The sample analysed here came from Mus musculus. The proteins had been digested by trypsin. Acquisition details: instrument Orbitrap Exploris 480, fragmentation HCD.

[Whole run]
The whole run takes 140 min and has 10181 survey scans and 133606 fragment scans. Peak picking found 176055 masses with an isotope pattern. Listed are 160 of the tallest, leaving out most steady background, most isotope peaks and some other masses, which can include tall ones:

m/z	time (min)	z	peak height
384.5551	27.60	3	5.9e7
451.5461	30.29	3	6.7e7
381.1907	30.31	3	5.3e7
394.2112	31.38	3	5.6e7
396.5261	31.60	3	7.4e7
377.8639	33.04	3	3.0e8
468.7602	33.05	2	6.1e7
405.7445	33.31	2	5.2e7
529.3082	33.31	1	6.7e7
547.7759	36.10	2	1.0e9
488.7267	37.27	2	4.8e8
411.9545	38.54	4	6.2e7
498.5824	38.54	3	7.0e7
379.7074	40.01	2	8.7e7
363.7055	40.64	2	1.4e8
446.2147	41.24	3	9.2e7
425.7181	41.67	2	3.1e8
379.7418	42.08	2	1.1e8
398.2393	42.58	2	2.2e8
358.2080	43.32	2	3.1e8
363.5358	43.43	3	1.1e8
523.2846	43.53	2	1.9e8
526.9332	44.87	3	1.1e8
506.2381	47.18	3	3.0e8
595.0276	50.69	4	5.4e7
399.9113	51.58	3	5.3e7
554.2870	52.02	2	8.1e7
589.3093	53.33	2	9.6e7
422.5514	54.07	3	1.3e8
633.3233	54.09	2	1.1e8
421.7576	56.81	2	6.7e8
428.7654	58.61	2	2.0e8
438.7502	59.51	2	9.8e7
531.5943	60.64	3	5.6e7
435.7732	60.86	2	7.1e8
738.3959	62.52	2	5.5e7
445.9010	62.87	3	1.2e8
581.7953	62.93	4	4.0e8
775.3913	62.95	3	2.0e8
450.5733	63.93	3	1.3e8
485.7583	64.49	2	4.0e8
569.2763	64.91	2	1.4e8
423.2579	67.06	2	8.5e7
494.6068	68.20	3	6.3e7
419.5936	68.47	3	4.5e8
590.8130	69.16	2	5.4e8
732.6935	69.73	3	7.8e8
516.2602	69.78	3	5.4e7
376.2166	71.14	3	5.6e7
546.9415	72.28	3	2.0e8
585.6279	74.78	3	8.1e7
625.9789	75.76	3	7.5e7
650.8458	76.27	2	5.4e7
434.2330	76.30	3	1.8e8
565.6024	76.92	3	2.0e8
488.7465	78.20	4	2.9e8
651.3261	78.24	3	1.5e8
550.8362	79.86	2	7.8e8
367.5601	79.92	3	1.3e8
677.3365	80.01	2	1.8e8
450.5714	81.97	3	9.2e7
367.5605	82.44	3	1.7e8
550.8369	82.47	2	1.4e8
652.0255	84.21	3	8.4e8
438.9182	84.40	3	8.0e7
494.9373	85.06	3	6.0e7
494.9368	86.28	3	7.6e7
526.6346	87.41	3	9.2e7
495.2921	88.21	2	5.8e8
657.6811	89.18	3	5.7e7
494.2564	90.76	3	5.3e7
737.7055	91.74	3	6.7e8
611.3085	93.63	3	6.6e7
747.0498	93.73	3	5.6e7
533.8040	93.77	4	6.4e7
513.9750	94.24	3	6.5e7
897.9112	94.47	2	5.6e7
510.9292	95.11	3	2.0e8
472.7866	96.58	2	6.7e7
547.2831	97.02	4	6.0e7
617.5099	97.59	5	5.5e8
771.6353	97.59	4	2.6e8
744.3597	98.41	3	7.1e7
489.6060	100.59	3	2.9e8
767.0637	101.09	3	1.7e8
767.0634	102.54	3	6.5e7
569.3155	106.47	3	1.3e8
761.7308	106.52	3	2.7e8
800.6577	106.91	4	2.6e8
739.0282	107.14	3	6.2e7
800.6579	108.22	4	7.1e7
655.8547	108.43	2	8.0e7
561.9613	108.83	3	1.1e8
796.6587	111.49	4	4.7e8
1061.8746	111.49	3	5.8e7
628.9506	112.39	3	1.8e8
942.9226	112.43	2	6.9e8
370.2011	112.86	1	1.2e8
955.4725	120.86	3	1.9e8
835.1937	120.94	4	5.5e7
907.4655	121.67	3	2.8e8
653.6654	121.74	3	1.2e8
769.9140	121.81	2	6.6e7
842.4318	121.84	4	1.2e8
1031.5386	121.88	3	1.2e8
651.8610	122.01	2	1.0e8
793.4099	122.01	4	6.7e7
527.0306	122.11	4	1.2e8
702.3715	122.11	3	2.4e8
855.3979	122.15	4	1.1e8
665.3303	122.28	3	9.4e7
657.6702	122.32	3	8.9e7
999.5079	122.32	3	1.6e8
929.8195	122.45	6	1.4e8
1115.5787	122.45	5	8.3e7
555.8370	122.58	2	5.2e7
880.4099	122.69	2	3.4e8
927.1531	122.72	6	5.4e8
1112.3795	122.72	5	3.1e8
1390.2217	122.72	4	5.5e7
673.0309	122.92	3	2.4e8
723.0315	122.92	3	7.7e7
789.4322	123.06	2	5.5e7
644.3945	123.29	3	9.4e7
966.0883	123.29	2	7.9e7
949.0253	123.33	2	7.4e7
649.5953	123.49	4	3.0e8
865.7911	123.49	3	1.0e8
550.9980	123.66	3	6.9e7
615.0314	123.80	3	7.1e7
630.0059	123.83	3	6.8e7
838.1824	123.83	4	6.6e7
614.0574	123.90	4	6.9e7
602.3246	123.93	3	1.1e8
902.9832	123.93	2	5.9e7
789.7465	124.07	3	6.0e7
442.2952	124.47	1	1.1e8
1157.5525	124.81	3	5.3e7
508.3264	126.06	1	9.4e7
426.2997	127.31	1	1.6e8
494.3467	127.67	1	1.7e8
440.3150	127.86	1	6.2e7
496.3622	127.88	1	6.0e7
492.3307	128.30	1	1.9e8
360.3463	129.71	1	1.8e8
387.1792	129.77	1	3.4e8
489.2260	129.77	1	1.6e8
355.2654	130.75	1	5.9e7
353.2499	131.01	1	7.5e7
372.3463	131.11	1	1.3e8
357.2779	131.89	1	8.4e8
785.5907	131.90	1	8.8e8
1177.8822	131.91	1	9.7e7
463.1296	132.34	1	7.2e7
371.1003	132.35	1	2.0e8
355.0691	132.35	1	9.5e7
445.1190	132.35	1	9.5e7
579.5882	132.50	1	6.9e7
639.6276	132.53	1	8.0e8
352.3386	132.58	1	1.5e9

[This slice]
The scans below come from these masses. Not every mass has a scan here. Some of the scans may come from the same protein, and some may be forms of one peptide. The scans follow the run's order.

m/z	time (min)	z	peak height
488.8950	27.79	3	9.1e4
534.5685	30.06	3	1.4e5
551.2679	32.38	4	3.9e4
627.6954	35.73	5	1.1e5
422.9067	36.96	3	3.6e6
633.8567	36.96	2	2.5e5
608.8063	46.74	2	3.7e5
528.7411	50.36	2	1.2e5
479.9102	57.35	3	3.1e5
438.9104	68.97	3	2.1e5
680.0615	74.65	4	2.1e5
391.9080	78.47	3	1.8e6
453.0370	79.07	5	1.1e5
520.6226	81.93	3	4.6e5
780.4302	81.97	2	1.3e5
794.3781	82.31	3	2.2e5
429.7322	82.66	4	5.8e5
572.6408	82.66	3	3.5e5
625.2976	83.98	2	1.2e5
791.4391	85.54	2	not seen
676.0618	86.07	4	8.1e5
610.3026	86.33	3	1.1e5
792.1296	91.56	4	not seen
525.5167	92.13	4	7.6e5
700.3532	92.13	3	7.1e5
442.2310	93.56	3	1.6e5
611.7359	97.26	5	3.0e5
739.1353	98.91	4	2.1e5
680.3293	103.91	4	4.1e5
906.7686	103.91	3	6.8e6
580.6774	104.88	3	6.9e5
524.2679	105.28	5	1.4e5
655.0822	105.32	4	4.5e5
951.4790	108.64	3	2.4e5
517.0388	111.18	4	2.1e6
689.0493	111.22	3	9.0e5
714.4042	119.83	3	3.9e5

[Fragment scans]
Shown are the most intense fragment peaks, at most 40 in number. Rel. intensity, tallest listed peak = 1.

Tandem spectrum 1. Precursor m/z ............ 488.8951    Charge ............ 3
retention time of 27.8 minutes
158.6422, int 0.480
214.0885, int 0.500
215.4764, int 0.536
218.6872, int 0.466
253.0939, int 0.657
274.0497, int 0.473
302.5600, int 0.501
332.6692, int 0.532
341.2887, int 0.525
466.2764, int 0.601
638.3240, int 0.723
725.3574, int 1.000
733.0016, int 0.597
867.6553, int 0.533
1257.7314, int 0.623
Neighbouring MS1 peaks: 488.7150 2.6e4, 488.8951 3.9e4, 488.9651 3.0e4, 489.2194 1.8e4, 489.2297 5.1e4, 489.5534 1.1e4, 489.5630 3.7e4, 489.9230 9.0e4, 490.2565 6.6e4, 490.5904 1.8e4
Best candidate: HDITGDTSGDYRK
Estimated confidence: very likely
Assignments: b2 at 253.0939, y3 at 466.2764, y5 at 638.3240, y6 at 725.3574

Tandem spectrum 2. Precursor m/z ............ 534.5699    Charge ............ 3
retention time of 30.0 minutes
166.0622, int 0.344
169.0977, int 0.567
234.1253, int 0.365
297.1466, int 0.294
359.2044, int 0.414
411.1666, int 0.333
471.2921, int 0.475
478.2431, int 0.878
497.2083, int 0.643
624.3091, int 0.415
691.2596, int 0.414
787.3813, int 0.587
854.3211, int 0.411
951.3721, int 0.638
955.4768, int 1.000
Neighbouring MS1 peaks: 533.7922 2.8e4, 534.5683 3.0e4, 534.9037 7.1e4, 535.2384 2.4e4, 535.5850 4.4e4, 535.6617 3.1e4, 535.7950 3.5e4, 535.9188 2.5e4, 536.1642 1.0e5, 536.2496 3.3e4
Best candidate: NGDSSDAPAYGAHPSR
Estimated confidence: very likely
Assignments: int. AP at 169.0977, y3 at 359.2044, y9^2 at 478.2431, y7 at 787.3813, y9 at 955.4768

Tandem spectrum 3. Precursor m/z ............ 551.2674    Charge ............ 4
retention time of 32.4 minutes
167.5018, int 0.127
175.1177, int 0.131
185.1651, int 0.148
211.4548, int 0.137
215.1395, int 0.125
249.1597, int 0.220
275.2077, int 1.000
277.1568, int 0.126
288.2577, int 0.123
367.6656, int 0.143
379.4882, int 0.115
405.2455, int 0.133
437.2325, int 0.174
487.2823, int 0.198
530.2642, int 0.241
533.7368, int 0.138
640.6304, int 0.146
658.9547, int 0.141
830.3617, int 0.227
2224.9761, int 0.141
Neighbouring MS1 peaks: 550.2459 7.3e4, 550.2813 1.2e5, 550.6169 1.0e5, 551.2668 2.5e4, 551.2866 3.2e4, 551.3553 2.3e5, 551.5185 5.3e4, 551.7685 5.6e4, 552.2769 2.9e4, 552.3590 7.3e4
Best candidate: unidentified

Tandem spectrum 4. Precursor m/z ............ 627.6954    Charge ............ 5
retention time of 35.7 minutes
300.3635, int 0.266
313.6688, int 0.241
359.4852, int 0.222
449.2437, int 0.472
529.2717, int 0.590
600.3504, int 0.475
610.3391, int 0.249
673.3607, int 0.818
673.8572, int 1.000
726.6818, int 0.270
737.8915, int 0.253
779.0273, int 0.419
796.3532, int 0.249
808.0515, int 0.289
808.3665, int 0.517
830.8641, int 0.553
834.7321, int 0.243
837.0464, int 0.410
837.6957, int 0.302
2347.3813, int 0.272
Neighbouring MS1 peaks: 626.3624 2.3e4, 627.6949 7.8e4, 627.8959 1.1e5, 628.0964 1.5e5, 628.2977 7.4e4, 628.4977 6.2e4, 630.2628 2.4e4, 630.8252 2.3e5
Best candidate: GLRDSPSSSEDREEDEPSSRPVTSQTASK
Estimated confidence: toss-up
Assignments: b6^2 at 313.6688, y13^3 at 449.2437, b5 at 529.2717, y13^2 at 673.3607, y13^2+i at 673.8572, y14^2 at 737.8915, y21^3 at 779.0273, y22^3 at 808.0515, b15^2 at 830.8641, y23^3 at 837.0464

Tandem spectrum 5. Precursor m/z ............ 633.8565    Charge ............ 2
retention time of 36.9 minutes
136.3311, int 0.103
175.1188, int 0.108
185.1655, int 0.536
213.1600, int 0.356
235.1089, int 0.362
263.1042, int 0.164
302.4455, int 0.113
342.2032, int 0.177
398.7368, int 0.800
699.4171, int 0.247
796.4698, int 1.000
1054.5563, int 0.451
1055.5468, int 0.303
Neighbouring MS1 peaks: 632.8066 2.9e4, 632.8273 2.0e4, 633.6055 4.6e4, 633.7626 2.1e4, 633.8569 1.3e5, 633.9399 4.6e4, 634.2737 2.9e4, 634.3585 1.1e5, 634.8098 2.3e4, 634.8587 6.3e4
Best candidate: LVEEPPTTKPR
Estimated confidence: near certain
Assignments: y1 at 175.1188, a2 at 185.1655, b2 at 213.1600, b3 at 342.2032, y7^2 at 398.7368, y6 at 699.4171, y7 at 796.4698, y9 at 1054.5563

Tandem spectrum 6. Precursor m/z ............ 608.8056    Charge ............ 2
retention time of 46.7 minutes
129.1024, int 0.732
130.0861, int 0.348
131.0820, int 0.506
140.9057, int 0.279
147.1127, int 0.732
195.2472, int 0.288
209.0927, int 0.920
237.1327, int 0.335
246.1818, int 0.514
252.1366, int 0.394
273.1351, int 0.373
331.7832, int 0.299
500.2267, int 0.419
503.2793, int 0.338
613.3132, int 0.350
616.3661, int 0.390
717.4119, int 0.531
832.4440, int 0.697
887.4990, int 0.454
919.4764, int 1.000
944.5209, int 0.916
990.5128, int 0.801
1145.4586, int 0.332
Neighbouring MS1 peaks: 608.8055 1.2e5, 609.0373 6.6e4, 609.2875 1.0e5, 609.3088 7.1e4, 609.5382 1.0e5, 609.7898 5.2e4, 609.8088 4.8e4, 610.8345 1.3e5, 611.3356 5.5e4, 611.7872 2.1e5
Best candidate: EPASDTLQEVK
Estimated confidence: near certain
Assignments: y1-H2O at 129.1024, y1-NH3 at 130.0861, y1 at 147.1127, b2-H2O at 209.0927, y2 at 246.1818, y4 at 503.2793, y5 at 616.3661, y6 at 717.4119, y7 at 832.4440, y8 at 919.4764, y9 at 990.5128

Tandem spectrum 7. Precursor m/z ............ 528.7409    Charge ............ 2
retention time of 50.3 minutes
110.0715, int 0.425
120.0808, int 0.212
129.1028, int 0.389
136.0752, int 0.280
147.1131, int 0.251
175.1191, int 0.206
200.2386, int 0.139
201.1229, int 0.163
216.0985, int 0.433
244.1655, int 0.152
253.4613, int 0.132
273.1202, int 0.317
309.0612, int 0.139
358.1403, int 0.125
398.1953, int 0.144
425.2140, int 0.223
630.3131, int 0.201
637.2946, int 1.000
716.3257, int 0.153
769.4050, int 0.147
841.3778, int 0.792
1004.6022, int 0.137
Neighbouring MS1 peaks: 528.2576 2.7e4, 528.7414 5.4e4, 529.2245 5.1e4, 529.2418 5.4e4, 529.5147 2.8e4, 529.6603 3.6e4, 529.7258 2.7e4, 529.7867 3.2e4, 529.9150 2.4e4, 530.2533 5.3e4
Best candidate: SQGFPDSYR
Estimated confidence: near certain
Assignments: F immonium at 120.0808, Y immonium at 136.0752, y1 at 175.1191, b2 at 216.0985, b3 at 273.1202, y3 at 425.2140, y5 at 637.2946, y7 at 841.3778

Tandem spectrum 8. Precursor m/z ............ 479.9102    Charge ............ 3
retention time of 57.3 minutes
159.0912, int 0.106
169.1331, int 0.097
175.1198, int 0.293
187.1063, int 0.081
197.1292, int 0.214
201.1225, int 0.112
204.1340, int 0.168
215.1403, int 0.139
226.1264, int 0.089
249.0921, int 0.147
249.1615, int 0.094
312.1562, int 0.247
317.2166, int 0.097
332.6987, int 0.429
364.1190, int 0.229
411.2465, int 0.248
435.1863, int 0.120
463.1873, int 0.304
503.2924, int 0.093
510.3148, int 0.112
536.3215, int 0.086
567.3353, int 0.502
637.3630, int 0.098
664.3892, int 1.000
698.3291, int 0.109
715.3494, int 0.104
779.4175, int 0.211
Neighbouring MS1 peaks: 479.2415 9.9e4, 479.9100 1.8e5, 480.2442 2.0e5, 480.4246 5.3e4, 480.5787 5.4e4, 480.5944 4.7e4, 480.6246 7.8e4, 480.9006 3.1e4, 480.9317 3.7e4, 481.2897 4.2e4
Best candidate: M(ox)TDVPVDPGVVHR
Estimated confidence: near certain
Assignments: int. VP-CO at 169.1331, y1 at 175.1198, int. VP at 197.1292, b2 at 249.0921, int. DVP at 312.1562, y6^2 at 332.6987, b3 at 364.1190, y3 at 411.2465, b4 at 463.1873, y4 at 510.3148, y5 at 567.3353, y6 at 664.3892, y7 at 779.4175

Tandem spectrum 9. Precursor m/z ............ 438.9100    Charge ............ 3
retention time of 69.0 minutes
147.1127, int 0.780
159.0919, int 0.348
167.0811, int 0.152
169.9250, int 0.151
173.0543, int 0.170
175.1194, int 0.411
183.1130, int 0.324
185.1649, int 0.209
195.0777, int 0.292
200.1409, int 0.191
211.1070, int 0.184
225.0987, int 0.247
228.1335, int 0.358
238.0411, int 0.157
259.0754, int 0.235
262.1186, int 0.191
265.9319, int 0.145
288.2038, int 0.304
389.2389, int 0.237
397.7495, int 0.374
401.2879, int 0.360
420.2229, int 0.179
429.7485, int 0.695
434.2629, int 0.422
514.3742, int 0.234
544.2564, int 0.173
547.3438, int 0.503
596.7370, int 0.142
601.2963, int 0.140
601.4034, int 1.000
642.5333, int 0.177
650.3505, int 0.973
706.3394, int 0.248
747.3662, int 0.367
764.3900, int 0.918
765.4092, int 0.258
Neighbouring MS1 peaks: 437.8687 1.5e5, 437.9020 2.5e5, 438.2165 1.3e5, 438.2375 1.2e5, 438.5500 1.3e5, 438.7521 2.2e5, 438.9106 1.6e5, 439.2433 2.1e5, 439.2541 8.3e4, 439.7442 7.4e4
Best candidate: unidentified

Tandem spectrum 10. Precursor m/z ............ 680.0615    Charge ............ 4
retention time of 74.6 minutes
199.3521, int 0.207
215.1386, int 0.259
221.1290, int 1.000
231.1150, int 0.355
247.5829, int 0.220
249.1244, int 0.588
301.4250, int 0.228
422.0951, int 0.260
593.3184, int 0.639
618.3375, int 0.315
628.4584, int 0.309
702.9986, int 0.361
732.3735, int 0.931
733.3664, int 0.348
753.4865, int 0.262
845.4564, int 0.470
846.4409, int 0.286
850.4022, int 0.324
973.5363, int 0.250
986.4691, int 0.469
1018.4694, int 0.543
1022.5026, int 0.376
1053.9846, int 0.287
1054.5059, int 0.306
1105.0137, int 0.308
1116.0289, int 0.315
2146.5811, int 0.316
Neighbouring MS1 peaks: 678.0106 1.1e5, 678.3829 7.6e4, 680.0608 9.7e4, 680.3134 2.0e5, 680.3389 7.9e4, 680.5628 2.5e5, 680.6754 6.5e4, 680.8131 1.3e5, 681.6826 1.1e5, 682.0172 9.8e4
Best candidate: FTSSSTASSYNHM(ox)DPDKLNGLWSR
Estimated confidence: very likely
Assignments: a2 at 221.1290, b2-H2O at 231.1150, b2 at 249.1244, y10^2 at 593.3184, y5 at 618.3375, y18^3 at 702.9986, y6 at 732.3735, y7 at 845.4564, y17-CH4SO^2 at 986.4691, y17^2 at 1018.4694, y18^2 at 1053.9846

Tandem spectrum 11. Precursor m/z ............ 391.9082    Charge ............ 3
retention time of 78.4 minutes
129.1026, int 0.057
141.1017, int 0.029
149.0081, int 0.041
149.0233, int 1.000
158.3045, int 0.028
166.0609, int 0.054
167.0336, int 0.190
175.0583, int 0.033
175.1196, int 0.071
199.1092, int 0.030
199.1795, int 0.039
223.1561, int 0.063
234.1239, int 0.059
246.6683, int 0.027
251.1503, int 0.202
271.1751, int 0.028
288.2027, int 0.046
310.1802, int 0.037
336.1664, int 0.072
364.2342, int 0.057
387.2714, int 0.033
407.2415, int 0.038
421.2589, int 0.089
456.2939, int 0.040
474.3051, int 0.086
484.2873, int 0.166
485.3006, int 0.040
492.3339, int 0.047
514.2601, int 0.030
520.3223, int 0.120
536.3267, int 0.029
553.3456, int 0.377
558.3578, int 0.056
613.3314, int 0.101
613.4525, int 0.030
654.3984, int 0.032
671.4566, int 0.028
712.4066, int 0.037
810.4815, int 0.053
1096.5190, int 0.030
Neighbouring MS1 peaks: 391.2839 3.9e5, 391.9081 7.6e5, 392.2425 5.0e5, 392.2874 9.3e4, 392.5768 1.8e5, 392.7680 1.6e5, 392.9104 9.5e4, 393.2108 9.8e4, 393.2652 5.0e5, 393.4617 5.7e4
Best candidate: KKVSPGGVFVR
Estimated confidence: very likely
Assignments: b2^2 at 129.1026, y1 at 175.1196, y3 at 421.2589, y4 at 520.3223, b7 at 654.3984

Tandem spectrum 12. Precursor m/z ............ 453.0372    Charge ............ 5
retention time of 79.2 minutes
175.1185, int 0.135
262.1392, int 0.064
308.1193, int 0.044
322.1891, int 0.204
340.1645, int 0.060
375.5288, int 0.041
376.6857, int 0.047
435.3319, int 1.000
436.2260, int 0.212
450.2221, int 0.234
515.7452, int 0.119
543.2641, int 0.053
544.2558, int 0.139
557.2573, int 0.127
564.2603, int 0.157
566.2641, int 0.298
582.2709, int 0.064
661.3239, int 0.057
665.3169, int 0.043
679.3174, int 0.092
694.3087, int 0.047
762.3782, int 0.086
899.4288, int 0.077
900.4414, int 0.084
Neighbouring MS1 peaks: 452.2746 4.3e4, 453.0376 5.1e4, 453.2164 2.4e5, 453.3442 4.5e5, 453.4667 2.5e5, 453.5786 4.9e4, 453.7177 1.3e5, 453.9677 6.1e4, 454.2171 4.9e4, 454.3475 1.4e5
Best candidate: no reliable match

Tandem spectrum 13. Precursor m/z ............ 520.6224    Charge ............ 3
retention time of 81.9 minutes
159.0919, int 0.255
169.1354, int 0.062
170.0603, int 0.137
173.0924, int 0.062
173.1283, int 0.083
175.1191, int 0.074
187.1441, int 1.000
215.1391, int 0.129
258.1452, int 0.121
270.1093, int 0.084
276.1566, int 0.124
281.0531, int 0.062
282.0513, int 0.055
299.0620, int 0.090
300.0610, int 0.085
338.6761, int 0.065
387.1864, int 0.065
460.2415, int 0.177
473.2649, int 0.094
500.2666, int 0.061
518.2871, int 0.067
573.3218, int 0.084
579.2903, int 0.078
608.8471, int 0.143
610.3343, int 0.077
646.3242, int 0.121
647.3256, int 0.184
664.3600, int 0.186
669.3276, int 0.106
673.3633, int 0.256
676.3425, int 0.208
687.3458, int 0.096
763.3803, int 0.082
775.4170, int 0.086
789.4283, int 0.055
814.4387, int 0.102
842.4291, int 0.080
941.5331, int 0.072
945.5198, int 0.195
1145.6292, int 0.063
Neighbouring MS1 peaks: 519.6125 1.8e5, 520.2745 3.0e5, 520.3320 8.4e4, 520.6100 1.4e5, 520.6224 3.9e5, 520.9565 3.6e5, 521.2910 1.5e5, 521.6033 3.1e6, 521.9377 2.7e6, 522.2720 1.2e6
Best candidate: TLEASLGLKEIEEK
Estimated confidence: near certain
Assignments: a2 at 187.1441, b2 at 215.1391, y2-H2O at 258.1452, y2 at 276.1566, y3-H2O at 387.1864, y8^2 at 473.2649, y4-H2O at 500.2666, y4 at 518.2871, y10^2 at 573.3218, y11^2 at 608.8471, y5 at 647.3256, y12-H2O^2 at 664.3600, y12^2 at 673.3633, y6 at 775.4170, y8 at 945.5198, y10 at 1145.6292

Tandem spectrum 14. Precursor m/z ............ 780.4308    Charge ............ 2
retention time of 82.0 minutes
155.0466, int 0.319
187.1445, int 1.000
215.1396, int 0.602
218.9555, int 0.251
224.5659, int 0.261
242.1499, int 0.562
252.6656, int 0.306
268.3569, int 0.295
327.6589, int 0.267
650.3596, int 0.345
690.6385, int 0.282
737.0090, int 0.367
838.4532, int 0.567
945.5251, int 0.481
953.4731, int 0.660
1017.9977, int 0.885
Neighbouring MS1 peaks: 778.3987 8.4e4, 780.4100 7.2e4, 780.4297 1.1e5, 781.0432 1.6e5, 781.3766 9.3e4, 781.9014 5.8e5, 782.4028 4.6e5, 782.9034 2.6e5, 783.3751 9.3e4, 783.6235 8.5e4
Best candidate: TLEASLGLKEIEEK
Estimated confidence: toss-up
Assignments: a2 at 187.1445, b2 at 215.1396, y8 at 945.5251

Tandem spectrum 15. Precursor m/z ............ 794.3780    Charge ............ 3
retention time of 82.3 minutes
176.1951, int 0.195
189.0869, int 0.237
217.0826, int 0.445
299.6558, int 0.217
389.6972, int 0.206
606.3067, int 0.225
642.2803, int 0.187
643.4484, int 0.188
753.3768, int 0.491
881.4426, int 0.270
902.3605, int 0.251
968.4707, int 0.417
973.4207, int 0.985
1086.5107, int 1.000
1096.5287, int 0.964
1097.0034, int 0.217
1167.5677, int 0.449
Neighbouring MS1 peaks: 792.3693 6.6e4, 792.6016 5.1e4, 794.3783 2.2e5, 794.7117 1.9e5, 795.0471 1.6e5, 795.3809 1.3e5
Best candidate: SELDDRADALQAGASQFETSAAK
Estimated confidence: very likely
Assignments: a2 at 189.0869, b2 at 217.0826, y6 at 606.3067, y7 at 753.3768, y8 at 881.4426, y9 at 968.4707, b9 at 973.4207, b10 at 1086.5107, y11 at 1096.5287, y12 at 1167.5677

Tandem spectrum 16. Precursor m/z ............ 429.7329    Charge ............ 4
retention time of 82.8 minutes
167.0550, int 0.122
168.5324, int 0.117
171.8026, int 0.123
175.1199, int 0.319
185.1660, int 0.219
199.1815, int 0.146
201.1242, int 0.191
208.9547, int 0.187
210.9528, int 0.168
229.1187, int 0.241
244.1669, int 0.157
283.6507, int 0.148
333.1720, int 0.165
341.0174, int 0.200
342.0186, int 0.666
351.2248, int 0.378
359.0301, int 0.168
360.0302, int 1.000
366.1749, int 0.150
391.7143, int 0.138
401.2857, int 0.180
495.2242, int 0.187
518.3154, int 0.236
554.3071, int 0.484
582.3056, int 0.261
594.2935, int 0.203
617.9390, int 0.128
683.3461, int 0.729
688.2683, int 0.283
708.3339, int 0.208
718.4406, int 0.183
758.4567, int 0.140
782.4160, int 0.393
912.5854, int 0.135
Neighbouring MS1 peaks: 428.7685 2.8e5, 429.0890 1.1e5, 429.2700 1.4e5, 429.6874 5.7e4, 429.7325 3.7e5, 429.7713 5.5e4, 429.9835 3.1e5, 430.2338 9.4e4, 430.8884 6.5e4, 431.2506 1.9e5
Best candidate: VEHEVNLLVEEIHR
Estimated confidence: near certain
Assignments: y1 at 175.1199, a2 at 201.1242, b2 at 229.1187, y5-H2O^2 at 333.1720, b3 at 366.1749, y6^2 at 391.7143, b4 at 495.2242, y4 at 554.3071, b5 at 594.2935, y5 at 683.3461, b6 at 708.3339, y6 at 782.4160

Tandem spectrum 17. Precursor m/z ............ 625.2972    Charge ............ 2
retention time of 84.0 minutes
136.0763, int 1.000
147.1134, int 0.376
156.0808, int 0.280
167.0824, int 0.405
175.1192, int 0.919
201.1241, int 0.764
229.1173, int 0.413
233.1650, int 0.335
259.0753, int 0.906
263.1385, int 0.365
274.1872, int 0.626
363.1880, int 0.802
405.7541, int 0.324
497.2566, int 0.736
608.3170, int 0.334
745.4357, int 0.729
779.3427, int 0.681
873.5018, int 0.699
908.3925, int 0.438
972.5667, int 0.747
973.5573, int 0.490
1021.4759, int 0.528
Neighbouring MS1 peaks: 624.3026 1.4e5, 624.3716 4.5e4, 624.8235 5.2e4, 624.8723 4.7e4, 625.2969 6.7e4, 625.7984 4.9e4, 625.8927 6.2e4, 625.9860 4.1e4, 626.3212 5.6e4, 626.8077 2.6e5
Best candidate: EVLEMESAWR
Estimated confidence: very likely
Assignments: y1 at 175.1192, a2 at 201.1241, b2 at 229.1173, y6 at 779.3427, y7 at 908.3925, y8 at 1021.4759

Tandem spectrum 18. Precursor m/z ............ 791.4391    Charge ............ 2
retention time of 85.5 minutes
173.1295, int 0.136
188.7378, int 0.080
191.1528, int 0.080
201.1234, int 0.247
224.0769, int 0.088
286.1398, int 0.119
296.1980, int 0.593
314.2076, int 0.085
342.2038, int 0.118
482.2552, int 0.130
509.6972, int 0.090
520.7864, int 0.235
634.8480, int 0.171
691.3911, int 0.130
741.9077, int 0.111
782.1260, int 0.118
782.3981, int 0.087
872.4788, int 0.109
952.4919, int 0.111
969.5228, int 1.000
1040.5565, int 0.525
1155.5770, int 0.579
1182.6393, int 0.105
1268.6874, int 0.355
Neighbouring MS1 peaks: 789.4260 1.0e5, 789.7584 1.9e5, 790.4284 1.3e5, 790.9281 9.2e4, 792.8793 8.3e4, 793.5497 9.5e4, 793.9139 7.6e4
Best candidate: VTIIDAPGHRDFIK
Estimated confidence: near certain
Assignments: a2 at 173.1295, b2 at 201.1234, b3-H2O at 296.1980, b3 at 314.2076, int. IID at 342.2038, y9^2 at 520.7864, y11^2 at 634.8480, y12^2 at 691.3911, y13^2 at 741.9077, y7 at 872.4788, y8-NH3 at 952.4919, y8 at 969.5228, y9 at 1040.5565, y10 at 1155.5770, y11 at 1268.6874

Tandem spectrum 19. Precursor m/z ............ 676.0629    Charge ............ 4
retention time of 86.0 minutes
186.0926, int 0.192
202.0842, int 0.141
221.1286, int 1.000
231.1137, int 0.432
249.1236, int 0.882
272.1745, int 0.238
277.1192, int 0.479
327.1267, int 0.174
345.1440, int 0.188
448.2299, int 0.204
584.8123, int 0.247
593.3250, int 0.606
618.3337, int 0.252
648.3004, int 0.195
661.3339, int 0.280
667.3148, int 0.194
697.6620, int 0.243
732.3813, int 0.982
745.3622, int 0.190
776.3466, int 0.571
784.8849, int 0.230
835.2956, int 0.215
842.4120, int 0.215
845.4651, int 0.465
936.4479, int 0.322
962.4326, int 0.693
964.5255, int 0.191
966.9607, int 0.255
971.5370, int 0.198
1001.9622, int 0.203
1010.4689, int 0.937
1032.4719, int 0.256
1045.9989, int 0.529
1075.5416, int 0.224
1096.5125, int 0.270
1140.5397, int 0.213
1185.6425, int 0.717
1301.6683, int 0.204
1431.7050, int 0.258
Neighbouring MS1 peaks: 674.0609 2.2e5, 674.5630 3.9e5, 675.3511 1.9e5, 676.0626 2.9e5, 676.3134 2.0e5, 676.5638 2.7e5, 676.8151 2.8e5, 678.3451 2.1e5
Against scan 10, the neutral mass is about 15.99 Da lighter. Shared peaks include scan 10's b2, y5, y6, y7 and y10^2. Moved by the same mass, divided by the ion's charge: scan 10's y17^2 to 1010.4689, y18^2 to 1045.9989, y18^3 to 697.6620.
Best candidate: FTSSSTASSYNHMDPDKLNGLWSR
Estimated confidence: near certain
Assignments: a2 at 221.1286, b2-H2O at 231.1137, b2 at 249.1236, y3 at 448.2299, y10-NH3^2 at 584.8123, y10^2 at 593.3250, y5 at 618.3337, y18^3 at 697.6620, y6 at 732.3813, y13^2 at 784.8849, y7 at 845.4651, y16^2 at 966.9607, y17-NH3^2 at 1001.9622, y17^2 at 1010.4689, y18^2 at 1045.9989, y19^2 at 1096.5125, y10 at 1185.6425, y12 at 1431.7050

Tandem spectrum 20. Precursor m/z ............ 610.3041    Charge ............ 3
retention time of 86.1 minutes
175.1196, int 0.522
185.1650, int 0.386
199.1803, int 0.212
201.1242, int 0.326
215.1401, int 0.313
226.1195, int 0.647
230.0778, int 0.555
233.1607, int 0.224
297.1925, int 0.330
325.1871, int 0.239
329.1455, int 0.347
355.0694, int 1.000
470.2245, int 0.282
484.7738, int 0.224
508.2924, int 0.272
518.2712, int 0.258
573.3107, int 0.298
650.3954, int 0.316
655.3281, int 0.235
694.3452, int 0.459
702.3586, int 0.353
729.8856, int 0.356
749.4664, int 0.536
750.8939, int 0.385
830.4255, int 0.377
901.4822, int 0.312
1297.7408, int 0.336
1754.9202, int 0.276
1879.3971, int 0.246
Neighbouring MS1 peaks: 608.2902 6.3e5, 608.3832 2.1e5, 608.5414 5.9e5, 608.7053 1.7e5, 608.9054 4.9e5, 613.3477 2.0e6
Best candidate: NDVIEEDLAKEVQNGR
Estimated confidence: very likely
Assignments: y1 at 175.1196, b2 at 230.0778, b3 at 329.1455, y5 at 573.3107, y12^2 at 694.3452, y6 at 702.3586, y13^2 at 750.8939, y8 at 901.4822

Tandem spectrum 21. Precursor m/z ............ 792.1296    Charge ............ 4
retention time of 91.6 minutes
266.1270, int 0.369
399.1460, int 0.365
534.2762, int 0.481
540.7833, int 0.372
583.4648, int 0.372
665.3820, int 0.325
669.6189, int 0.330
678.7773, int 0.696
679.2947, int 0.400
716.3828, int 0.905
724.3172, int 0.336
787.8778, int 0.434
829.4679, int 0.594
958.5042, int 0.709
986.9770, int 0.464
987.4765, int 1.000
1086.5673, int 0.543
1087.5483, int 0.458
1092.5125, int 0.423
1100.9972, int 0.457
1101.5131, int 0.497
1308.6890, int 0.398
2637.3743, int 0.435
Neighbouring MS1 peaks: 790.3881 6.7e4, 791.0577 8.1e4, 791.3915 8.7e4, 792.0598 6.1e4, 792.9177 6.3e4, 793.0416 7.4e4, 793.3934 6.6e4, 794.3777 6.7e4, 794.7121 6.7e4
Best candidate: HQELDTLKDLYNQDDNHQELGSFHIR
Estimated confidence: very likely
Assignments: b2 at 266.1270, y6 at 716.3828, b6 at 724.3172, precursor-NH3^4 at 787.8778, y7 at 829.4679, y8 at 958.5042, y9 at 1086.5673, y18-NH3^2 at 1092.5125, y18^2 at 1100.9972

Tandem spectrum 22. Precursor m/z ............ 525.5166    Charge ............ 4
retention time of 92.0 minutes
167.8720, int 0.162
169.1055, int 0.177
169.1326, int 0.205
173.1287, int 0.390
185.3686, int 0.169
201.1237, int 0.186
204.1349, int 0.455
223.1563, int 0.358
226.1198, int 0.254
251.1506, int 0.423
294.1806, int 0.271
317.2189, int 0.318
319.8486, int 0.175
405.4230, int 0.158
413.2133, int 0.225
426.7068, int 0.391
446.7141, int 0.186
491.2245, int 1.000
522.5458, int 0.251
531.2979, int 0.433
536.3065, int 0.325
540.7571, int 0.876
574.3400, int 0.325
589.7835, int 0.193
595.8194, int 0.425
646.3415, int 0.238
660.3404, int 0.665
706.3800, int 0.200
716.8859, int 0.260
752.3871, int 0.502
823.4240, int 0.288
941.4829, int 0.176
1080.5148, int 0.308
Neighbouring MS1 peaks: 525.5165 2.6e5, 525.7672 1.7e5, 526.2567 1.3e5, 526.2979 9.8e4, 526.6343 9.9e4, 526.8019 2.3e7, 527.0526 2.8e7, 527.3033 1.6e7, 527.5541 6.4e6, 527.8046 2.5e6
Best candidate: STHEFLHEVPVASEEIFK
Estimated confidence: very likely
Assignments: y3^2 at 204.1349, int. LH-CO at 223.1563, int. LH at 251.1506, y2 at 294.1806, b7^2 at 426.7068, b8^2 at 491.2245, y4 at 536.3065, b9^2 at 540.7571, y6 at 752.3871, y7 at 823.4240, b9 at 1080.5148

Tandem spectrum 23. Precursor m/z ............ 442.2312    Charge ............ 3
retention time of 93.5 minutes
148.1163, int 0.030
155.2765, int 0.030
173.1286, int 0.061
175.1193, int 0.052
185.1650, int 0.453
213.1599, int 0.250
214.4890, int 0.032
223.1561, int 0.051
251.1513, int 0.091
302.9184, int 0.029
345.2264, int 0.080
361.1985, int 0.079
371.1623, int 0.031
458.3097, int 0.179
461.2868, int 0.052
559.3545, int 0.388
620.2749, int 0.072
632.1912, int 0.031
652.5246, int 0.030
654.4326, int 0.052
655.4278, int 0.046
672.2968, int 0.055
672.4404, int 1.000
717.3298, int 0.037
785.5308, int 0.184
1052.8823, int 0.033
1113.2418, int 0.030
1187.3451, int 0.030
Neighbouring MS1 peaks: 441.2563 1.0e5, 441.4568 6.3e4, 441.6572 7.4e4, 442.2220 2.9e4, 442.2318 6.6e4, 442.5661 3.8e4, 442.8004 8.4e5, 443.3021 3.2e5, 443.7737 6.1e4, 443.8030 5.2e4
Best candidate: HIPLFPGSDWR
Estimated confidence: very likely
Assignments: y1 at 175.1193, a2 at 223.1561, b2 at 251.1513, y2 at 361.1985, b4 at 461.2868, y5 at 620.2749, y6 at 717.3298
Another precursor seems to contribute: VLLTLGIR [z=2] - b2 at 213.1599, y3 at 345.2264, y4 at 458.3097, y5 at 559.3545, y6 at 672.4404

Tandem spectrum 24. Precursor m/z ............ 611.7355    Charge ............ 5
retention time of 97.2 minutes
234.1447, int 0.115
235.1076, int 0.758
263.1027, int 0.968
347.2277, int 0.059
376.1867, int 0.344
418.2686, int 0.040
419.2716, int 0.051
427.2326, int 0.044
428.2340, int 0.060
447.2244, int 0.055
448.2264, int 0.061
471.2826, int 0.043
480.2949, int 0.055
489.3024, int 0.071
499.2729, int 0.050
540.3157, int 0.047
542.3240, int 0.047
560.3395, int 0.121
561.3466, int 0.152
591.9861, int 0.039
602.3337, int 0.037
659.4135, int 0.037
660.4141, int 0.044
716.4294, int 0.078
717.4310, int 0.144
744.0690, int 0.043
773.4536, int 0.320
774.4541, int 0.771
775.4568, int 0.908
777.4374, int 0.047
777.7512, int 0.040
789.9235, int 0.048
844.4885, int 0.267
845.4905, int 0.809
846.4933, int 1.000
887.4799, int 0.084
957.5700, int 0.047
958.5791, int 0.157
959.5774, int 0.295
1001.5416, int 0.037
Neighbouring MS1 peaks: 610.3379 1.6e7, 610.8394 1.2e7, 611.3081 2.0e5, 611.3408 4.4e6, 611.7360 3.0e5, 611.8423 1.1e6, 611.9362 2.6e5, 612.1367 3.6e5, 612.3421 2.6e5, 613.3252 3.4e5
Best candidate: LLEAQVATGGIIDPVHSHRLPVDVAYQR
Estimated confidence: toss-up
Assignments: y6^2 at 376.1867, y15^3 at 591.9861, y15^2 at 887.4799, y17^2 at 1001.5416
Another precursor seems to contribute: DFLAGGVAAAISK [z=2] - y2 at 234.1447, b2 at 263.1027, y3 at 347.2277, y4 at 418.2686, b4 at 447.2244, y5 at 489.3024, y6 at 560.3395, y7 at 659.4135, y8 at 716.4294, y9 at 773.4536, y10 at 844.4885, y11 at 957.5700

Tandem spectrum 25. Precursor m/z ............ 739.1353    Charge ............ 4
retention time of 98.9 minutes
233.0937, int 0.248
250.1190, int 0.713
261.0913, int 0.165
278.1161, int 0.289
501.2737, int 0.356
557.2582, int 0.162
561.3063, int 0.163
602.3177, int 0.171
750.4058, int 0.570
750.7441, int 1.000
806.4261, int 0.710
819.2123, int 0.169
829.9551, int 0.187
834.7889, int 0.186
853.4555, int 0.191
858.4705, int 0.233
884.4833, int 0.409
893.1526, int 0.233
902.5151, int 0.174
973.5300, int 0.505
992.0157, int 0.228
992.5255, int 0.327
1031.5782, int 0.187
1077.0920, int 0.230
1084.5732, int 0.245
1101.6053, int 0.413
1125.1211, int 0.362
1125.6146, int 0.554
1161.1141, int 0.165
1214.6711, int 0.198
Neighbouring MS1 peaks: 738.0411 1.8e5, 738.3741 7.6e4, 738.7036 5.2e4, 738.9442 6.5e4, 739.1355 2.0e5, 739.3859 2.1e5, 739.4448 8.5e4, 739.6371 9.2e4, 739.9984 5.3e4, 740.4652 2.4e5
Best candidate: NYTGTPAPGLHEGPPLHIQAGDTVELLR
Estimated confidence: very likely
Assignments: a2 at 250.1190, b2-NH3 at 261.0913, b2 at 278.1161, y21^3 at 750.4058, y21^3+i at 750.7441, y23^3 at 806.4261, y15^2 at 829.9551, y16^2 at 858.4705, y8-H2O at 884.4833, y9 at 973.5300, y10-NH3 at 1084.5732, y10 at 1101.6053, y21^2 at 1125.1211, y21^2+i at 1125.6146, y11 at 1214.6711

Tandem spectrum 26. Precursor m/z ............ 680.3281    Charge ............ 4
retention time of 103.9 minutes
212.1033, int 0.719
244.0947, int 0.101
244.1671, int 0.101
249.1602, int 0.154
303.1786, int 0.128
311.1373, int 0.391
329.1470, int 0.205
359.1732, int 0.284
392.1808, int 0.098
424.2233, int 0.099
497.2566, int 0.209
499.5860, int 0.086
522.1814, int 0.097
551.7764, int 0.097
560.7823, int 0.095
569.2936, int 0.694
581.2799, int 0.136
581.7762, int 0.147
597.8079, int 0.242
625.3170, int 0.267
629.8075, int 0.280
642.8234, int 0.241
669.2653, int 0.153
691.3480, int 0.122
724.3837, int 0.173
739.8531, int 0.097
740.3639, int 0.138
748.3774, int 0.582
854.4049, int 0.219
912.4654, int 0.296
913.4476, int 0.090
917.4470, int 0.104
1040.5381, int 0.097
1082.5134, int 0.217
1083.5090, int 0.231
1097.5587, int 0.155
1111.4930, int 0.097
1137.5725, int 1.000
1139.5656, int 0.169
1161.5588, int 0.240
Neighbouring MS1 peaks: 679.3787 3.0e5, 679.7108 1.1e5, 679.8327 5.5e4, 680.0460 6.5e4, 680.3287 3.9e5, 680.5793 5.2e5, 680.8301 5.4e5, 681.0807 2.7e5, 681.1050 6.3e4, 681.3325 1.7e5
Best candidate: EAQIFDYNEIPNFPQSTVQGHAGR
Estimated confidence: very likely
Assignments: int. PN at 212.1033, int. NE at 244.0947, y3 at 303.1786, b3-H2O at 311.1373, b3 at 329.1470, int. PNF at 359.1732, b4-H2O at 424.2233, y5 at 497.2566, int. DYNE at 522.1814, y11-NH3^2 at 560.7823, y11^2 at 569.2936, y6 at 625.3170, y12^2 at 642.8234, y7 at 724.3837, y14-NH3^2 at 739.8531, y14^2 at 748.3774, y9 at 912.4654, y17-H2O^2 at 917.4470, y10 at 1040.5381, y11 at 1137.5725

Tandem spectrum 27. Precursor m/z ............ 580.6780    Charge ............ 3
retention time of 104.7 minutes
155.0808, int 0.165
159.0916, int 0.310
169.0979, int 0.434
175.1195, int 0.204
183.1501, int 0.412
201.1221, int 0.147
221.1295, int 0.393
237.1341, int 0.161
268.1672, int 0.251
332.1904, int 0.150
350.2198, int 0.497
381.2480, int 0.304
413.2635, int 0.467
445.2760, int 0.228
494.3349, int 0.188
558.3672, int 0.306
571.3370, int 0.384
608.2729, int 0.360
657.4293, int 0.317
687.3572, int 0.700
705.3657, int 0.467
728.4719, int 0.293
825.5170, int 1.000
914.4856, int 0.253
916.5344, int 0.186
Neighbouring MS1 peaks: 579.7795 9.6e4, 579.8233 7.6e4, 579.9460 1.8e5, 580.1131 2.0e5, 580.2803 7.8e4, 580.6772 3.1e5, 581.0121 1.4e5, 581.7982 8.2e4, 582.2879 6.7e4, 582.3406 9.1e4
Best candidate: VHLPNGSPIPAVLLANK
Estimated confidence: near certain
Assignments: int. PA at 169.0979, b2 at 237.1341, int. PAV at 268.1672, y3 at 332.1904, b3 at 350.2198, int. IPAV at 381.2480, y8^2 at 413.2635, y4 at 445.2760, int. PAVLL at 494.3349, y5 at 558.3672, y6 at 657.4293, b7-H2O at 687.3572, b7 at 705.3657, y7 at 728.4719, y8 at 825.5170

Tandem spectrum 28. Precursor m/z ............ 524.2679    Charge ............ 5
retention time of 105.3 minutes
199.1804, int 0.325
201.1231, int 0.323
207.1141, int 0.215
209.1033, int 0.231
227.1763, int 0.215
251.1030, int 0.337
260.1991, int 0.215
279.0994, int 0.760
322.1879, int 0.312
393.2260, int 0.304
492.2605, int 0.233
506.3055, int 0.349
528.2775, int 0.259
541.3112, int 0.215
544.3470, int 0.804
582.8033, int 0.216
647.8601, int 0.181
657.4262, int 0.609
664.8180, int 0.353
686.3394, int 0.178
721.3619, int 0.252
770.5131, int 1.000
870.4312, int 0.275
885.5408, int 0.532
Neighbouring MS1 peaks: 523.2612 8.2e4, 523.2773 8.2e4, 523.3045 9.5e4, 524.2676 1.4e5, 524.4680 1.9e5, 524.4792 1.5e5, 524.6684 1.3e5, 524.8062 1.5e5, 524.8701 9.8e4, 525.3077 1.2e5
Best candidate: AHLALEEDLNSEIQALDDVHKEK
Estimated confidence: very likely
Assignments: b2 at 209.1033, b3 at 322.1879, b4 at 393.2260, y8^2 at 492.2605, b5 at 506.3055, y4 at 541.3112, y10-H2O^2 at 582.8033, y7 at 870.4312
Another precursor seems to contribute: YDIIGNILK [z=2] - y2 at 260.1991, b2 at 279.0994, y5 at 544.3470, y6 at 657.4262, y7 at 770.5131, y8 at 885.5408

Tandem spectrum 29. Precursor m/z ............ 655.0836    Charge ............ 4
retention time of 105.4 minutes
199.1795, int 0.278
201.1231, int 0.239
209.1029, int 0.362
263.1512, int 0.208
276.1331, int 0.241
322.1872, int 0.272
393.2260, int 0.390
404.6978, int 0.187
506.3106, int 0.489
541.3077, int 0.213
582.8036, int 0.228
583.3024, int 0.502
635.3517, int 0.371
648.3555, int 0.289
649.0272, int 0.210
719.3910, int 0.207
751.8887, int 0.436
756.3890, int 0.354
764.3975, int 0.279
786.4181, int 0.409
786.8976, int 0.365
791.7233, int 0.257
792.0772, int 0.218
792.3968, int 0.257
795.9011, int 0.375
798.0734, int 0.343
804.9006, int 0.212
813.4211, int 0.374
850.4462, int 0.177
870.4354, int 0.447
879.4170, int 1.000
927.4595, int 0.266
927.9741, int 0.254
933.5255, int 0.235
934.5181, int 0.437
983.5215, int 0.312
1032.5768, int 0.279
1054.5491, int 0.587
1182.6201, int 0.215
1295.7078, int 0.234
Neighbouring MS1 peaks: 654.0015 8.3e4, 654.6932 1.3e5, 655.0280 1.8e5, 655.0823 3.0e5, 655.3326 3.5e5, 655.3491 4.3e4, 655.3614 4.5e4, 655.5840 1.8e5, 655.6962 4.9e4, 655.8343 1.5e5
Same neutral mass as scan 28, in a different charge state and at about the same time. The peaks in common include that scan's b2, b3, b4, b5, y4 and y7.
Best candidate: AHLALEEDLNSEIQALDDVHKEK
Estimated confidence: near certain
Assignments: b2 at 209.1029, b3 at 322.1872, b4 at 393.2260, b5 at 506.3106, y4 at 541.3077, y10-H2O^2 at 582.8036, y10-NH3^2 at 583.3024, b6 at 635.3517, y11^2 at 648.3555, y13^2 at 756.3890, b7 at 764.3975, y14-NH3^2 at 804.9006, y14^2 at 813.4211, y7 at 870.4354, b8 at 879.4170, y16^2 at 927.4595, y8 at 983.5215, y9 at 1054.5491, y10 at 1182.6201, y11 at 1295.7078

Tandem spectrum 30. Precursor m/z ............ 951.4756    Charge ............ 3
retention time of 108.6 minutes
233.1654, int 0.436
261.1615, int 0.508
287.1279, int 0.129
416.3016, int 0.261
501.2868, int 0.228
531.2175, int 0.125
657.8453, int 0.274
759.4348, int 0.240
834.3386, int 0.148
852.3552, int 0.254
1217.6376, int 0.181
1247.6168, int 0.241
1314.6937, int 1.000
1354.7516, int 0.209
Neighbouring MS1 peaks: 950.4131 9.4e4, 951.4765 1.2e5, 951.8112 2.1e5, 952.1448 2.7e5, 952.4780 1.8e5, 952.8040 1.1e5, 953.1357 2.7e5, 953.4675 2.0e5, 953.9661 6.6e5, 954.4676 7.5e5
Best candidate: FLVENM(ox)LANQQSFPSEEIDLDRIK
Estimated confidence: very likely
Assignments: a2 at 233.1654, b2 at 261.1615, y3 at 416.3016, y8^2 at 501.2868, y11^2 at 657.8453, y6 at 759.4348, y10 at 1217.6376, y11 at 1314.6937

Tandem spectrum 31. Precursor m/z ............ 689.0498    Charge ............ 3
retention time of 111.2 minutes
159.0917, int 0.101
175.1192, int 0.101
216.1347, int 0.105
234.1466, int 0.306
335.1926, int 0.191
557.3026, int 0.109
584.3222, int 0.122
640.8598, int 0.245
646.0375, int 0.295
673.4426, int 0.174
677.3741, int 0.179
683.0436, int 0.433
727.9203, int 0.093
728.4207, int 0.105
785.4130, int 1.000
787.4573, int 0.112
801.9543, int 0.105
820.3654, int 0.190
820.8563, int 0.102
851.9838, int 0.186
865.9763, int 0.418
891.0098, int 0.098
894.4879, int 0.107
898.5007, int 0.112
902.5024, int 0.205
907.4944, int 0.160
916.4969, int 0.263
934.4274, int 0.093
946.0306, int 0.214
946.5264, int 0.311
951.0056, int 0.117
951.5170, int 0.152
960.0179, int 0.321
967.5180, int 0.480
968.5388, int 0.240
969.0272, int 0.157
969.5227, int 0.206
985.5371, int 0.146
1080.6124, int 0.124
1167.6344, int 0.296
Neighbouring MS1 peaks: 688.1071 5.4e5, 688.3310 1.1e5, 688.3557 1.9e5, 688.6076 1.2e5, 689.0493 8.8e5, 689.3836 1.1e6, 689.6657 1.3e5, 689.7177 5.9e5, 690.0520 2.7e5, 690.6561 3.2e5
Best candidate: ERGITIDISLWK(me3)FETSK
Estimated confidence: very likely
Assignments: y3-H2O^2 at 159.0917, y2-H2O at 216.1347, y2 at 234.1466, y3 at 335.1926, b5 at 557.3026, y9^2 at 584.3222, y10^2 at 640.8598, y16^3 at 646.0375, precursor-H2O^3 at 683.0436, b12^2 at 727.9203, b12^2+i at 728.4207, b7 at 785.4130, b14^2 at 865.9763, b8 at 898.5007, b15-H2O^2 at 907.4944, b15^2 at 916.4969, b16-H2O^2 at 951.0056, b16-NH3^2 at 951.5170, b16^2 at 960.0179, y7 at 967.5180, y16^2 at 968.5388, b9 at 985.5371, y8 at 1080.6124, y9 at 1167.6344

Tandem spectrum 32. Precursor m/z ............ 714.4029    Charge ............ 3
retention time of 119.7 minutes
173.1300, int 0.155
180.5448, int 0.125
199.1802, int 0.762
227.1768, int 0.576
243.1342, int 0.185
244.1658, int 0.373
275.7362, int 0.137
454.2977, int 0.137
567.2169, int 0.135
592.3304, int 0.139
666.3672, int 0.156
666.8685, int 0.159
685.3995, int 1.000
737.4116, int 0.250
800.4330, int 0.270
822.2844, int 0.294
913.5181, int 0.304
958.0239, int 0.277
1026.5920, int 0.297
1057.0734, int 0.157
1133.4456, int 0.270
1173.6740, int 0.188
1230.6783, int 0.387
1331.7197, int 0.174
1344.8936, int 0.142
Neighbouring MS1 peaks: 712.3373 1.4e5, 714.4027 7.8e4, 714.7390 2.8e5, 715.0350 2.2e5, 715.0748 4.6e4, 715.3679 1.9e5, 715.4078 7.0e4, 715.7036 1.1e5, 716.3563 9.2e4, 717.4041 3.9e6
Best candidate: LLLEAQAATGFLLDPVKGER
Estimated confidence: very likely
Assignments: a2 at 199.1802, b2 at 227.1768, int. LE at 243.1342, y12^2 at 666.3672, y12^2+i at 666.8685, y6 at 685.3995, y14^2 at 737.4116, y7 at 800.4330, y8 at 913.5181, y18^2 at 958.0239, y9 at 1026.5920, y10 at 1173.6740, y11 at 1230.6783, y12 at 1331.7197

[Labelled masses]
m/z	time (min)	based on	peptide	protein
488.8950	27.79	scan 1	HDITGDTSGDYRK	Anxa11
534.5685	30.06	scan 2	NGDSSDAPAYGAHPSR	Tor1aip1
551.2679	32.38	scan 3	unknown	-
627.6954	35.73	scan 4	GLRDSPSSSEDREEDEPSSRPVTSQTASK (uncertain)	Tor1aip1, if the peptide is right
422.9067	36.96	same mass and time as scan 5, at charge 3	LVEEPPTTKPR	Rab32
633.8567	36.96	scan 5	LVEEPPTTKPR	Rab32
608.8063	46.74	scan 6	EPASDTLQEVK	Cma1
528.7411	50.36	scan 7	SQGFPDSYR	Dnmt1
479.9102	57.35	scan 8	M(ox)TDVPVDPGVVHR	Tpd52l2
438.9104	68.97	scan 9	unknown	-
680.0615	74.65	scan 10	FTSSSTASSYNHM(ox)DPDKLNGLWSR	Tor1aip1
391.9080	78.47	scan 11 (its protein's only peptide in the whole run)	KKVSPGGVFVR	Ankrd42 (rests on one peptide)
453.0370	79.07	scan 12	unknown	-
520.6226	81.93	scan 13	TLEASLGLKEIEEK	Tor1aip1
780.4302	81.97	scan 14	TLEASLGLKEIEEK (uncertain)	Tor1aip1, if the peptide is right
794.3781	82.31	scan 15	SELDDRADALQAGASQFETSAAK	Vamp3 (or a close relative)
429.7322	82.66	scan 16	VEHEVNLLVEEIHR	Abracl
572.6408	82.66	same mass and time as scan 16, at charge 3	VEHEVNLLVEEIHR	Abracl
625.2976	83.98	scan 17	EVLEMESAWR	Plec
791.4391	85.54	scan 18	VTIIDAPGHRDFIK	Eef1a1
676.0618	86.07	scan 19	FTSSSTASSYNHMDPDKLNGLWSR	Tor1aip1
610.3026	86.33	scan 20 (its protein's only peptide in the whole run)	NDVIEEDLAKEVQNGR	Pan3 (rests on one peptide)
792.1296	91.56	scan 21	HQELDTLKDLYNQDDNHQELGSFHIR	Vps16
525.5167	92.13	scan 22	STHEFLHEVPVASEEIFK	Vps16
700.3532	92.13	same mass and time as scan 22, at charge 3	STHEFLHEVPVASEEIFK	Vps16
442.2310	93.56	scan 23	HIPLFPGSDWR	Dnmt1
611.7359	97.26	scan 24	LLEAQVATGGIIDPVHSHRLPVDVAYQR (uncertain)	Plec, if the peptide is right
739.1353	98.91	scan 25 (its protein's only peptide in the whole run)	NYTGTPAPGLHEGPPLHIQAGDTVELLR	Vav3 (rests on one peptide)
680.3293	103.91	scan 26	EAQIFDYNEIPNFPQSTVQGHAGR	Pnp
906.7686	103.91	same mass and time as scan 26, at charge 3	EAQIFDYNEIPNFPQSTVQGHAGR	Pnp
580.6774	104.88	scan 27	VHLPNGSPIPAVLLANK	Rab32
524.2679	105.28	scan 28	AHLALEEDLNSEIQALDDVHKEK	Atrx
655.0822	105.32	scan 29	AHLALEEDLNSEIQALDDVHKEK	Atrx
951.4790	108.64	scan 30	FLVENM(ox)LANQQSFPSEEIDLDRIK	Rab32
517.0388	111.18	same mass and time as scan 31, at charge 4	ERGITIDISLWK(me3)FETSK	Eef1a1
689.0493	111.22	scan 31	ERGITIDISLWK(me3)FETSK	Eef1a1
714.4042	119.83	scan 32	LLLEAQAATGFLLDPVKGER	Plec

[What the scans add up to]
- Scans 2, 10, 13 and 19: 3 peptides of Torsin-1A-interacting protein 1 (Tor1aip1, Q921T2). These scans cover residues 36-51, 530-543 and 552-575 of its 595 residues. Scans 4 and 14 may belong here too.
- Scans 5, 27 and 30: 3 peptides of Ras-related protein Rab-32 (Rab32, Q9CZE3). These scans cover residues 126-142 and 185-219 of its 223 residues.
- Scans 7 and 23: 2 peptides of DNA (cytosine-5)-methyltransferase 1 (Dnmt1, P13864). These scans cover residues 1430-1440 and 1558-1566 of its 1620 residues.
- Scans 17 and 32: 2 peptides of Plectin (Plec, Q9QXS1). These scans cover residues 3819-3828 and 3866-3885 of its 4691 residues. Scan 24 may belong here too.
- Scans 18 and 31: 2 peptides of Elongation factor 1-alpha 1 (Eef1a1, P10126). These scans cover residues 68-84 and 87-100 of its 462 residues.
- Scans 21 and 22: 2 peptides of Vacuolar protein sorting-associated protein 16 homolog (Vps16, Q920Q4). These scans cover residues 322-339 and 610-635 of its 839 residues.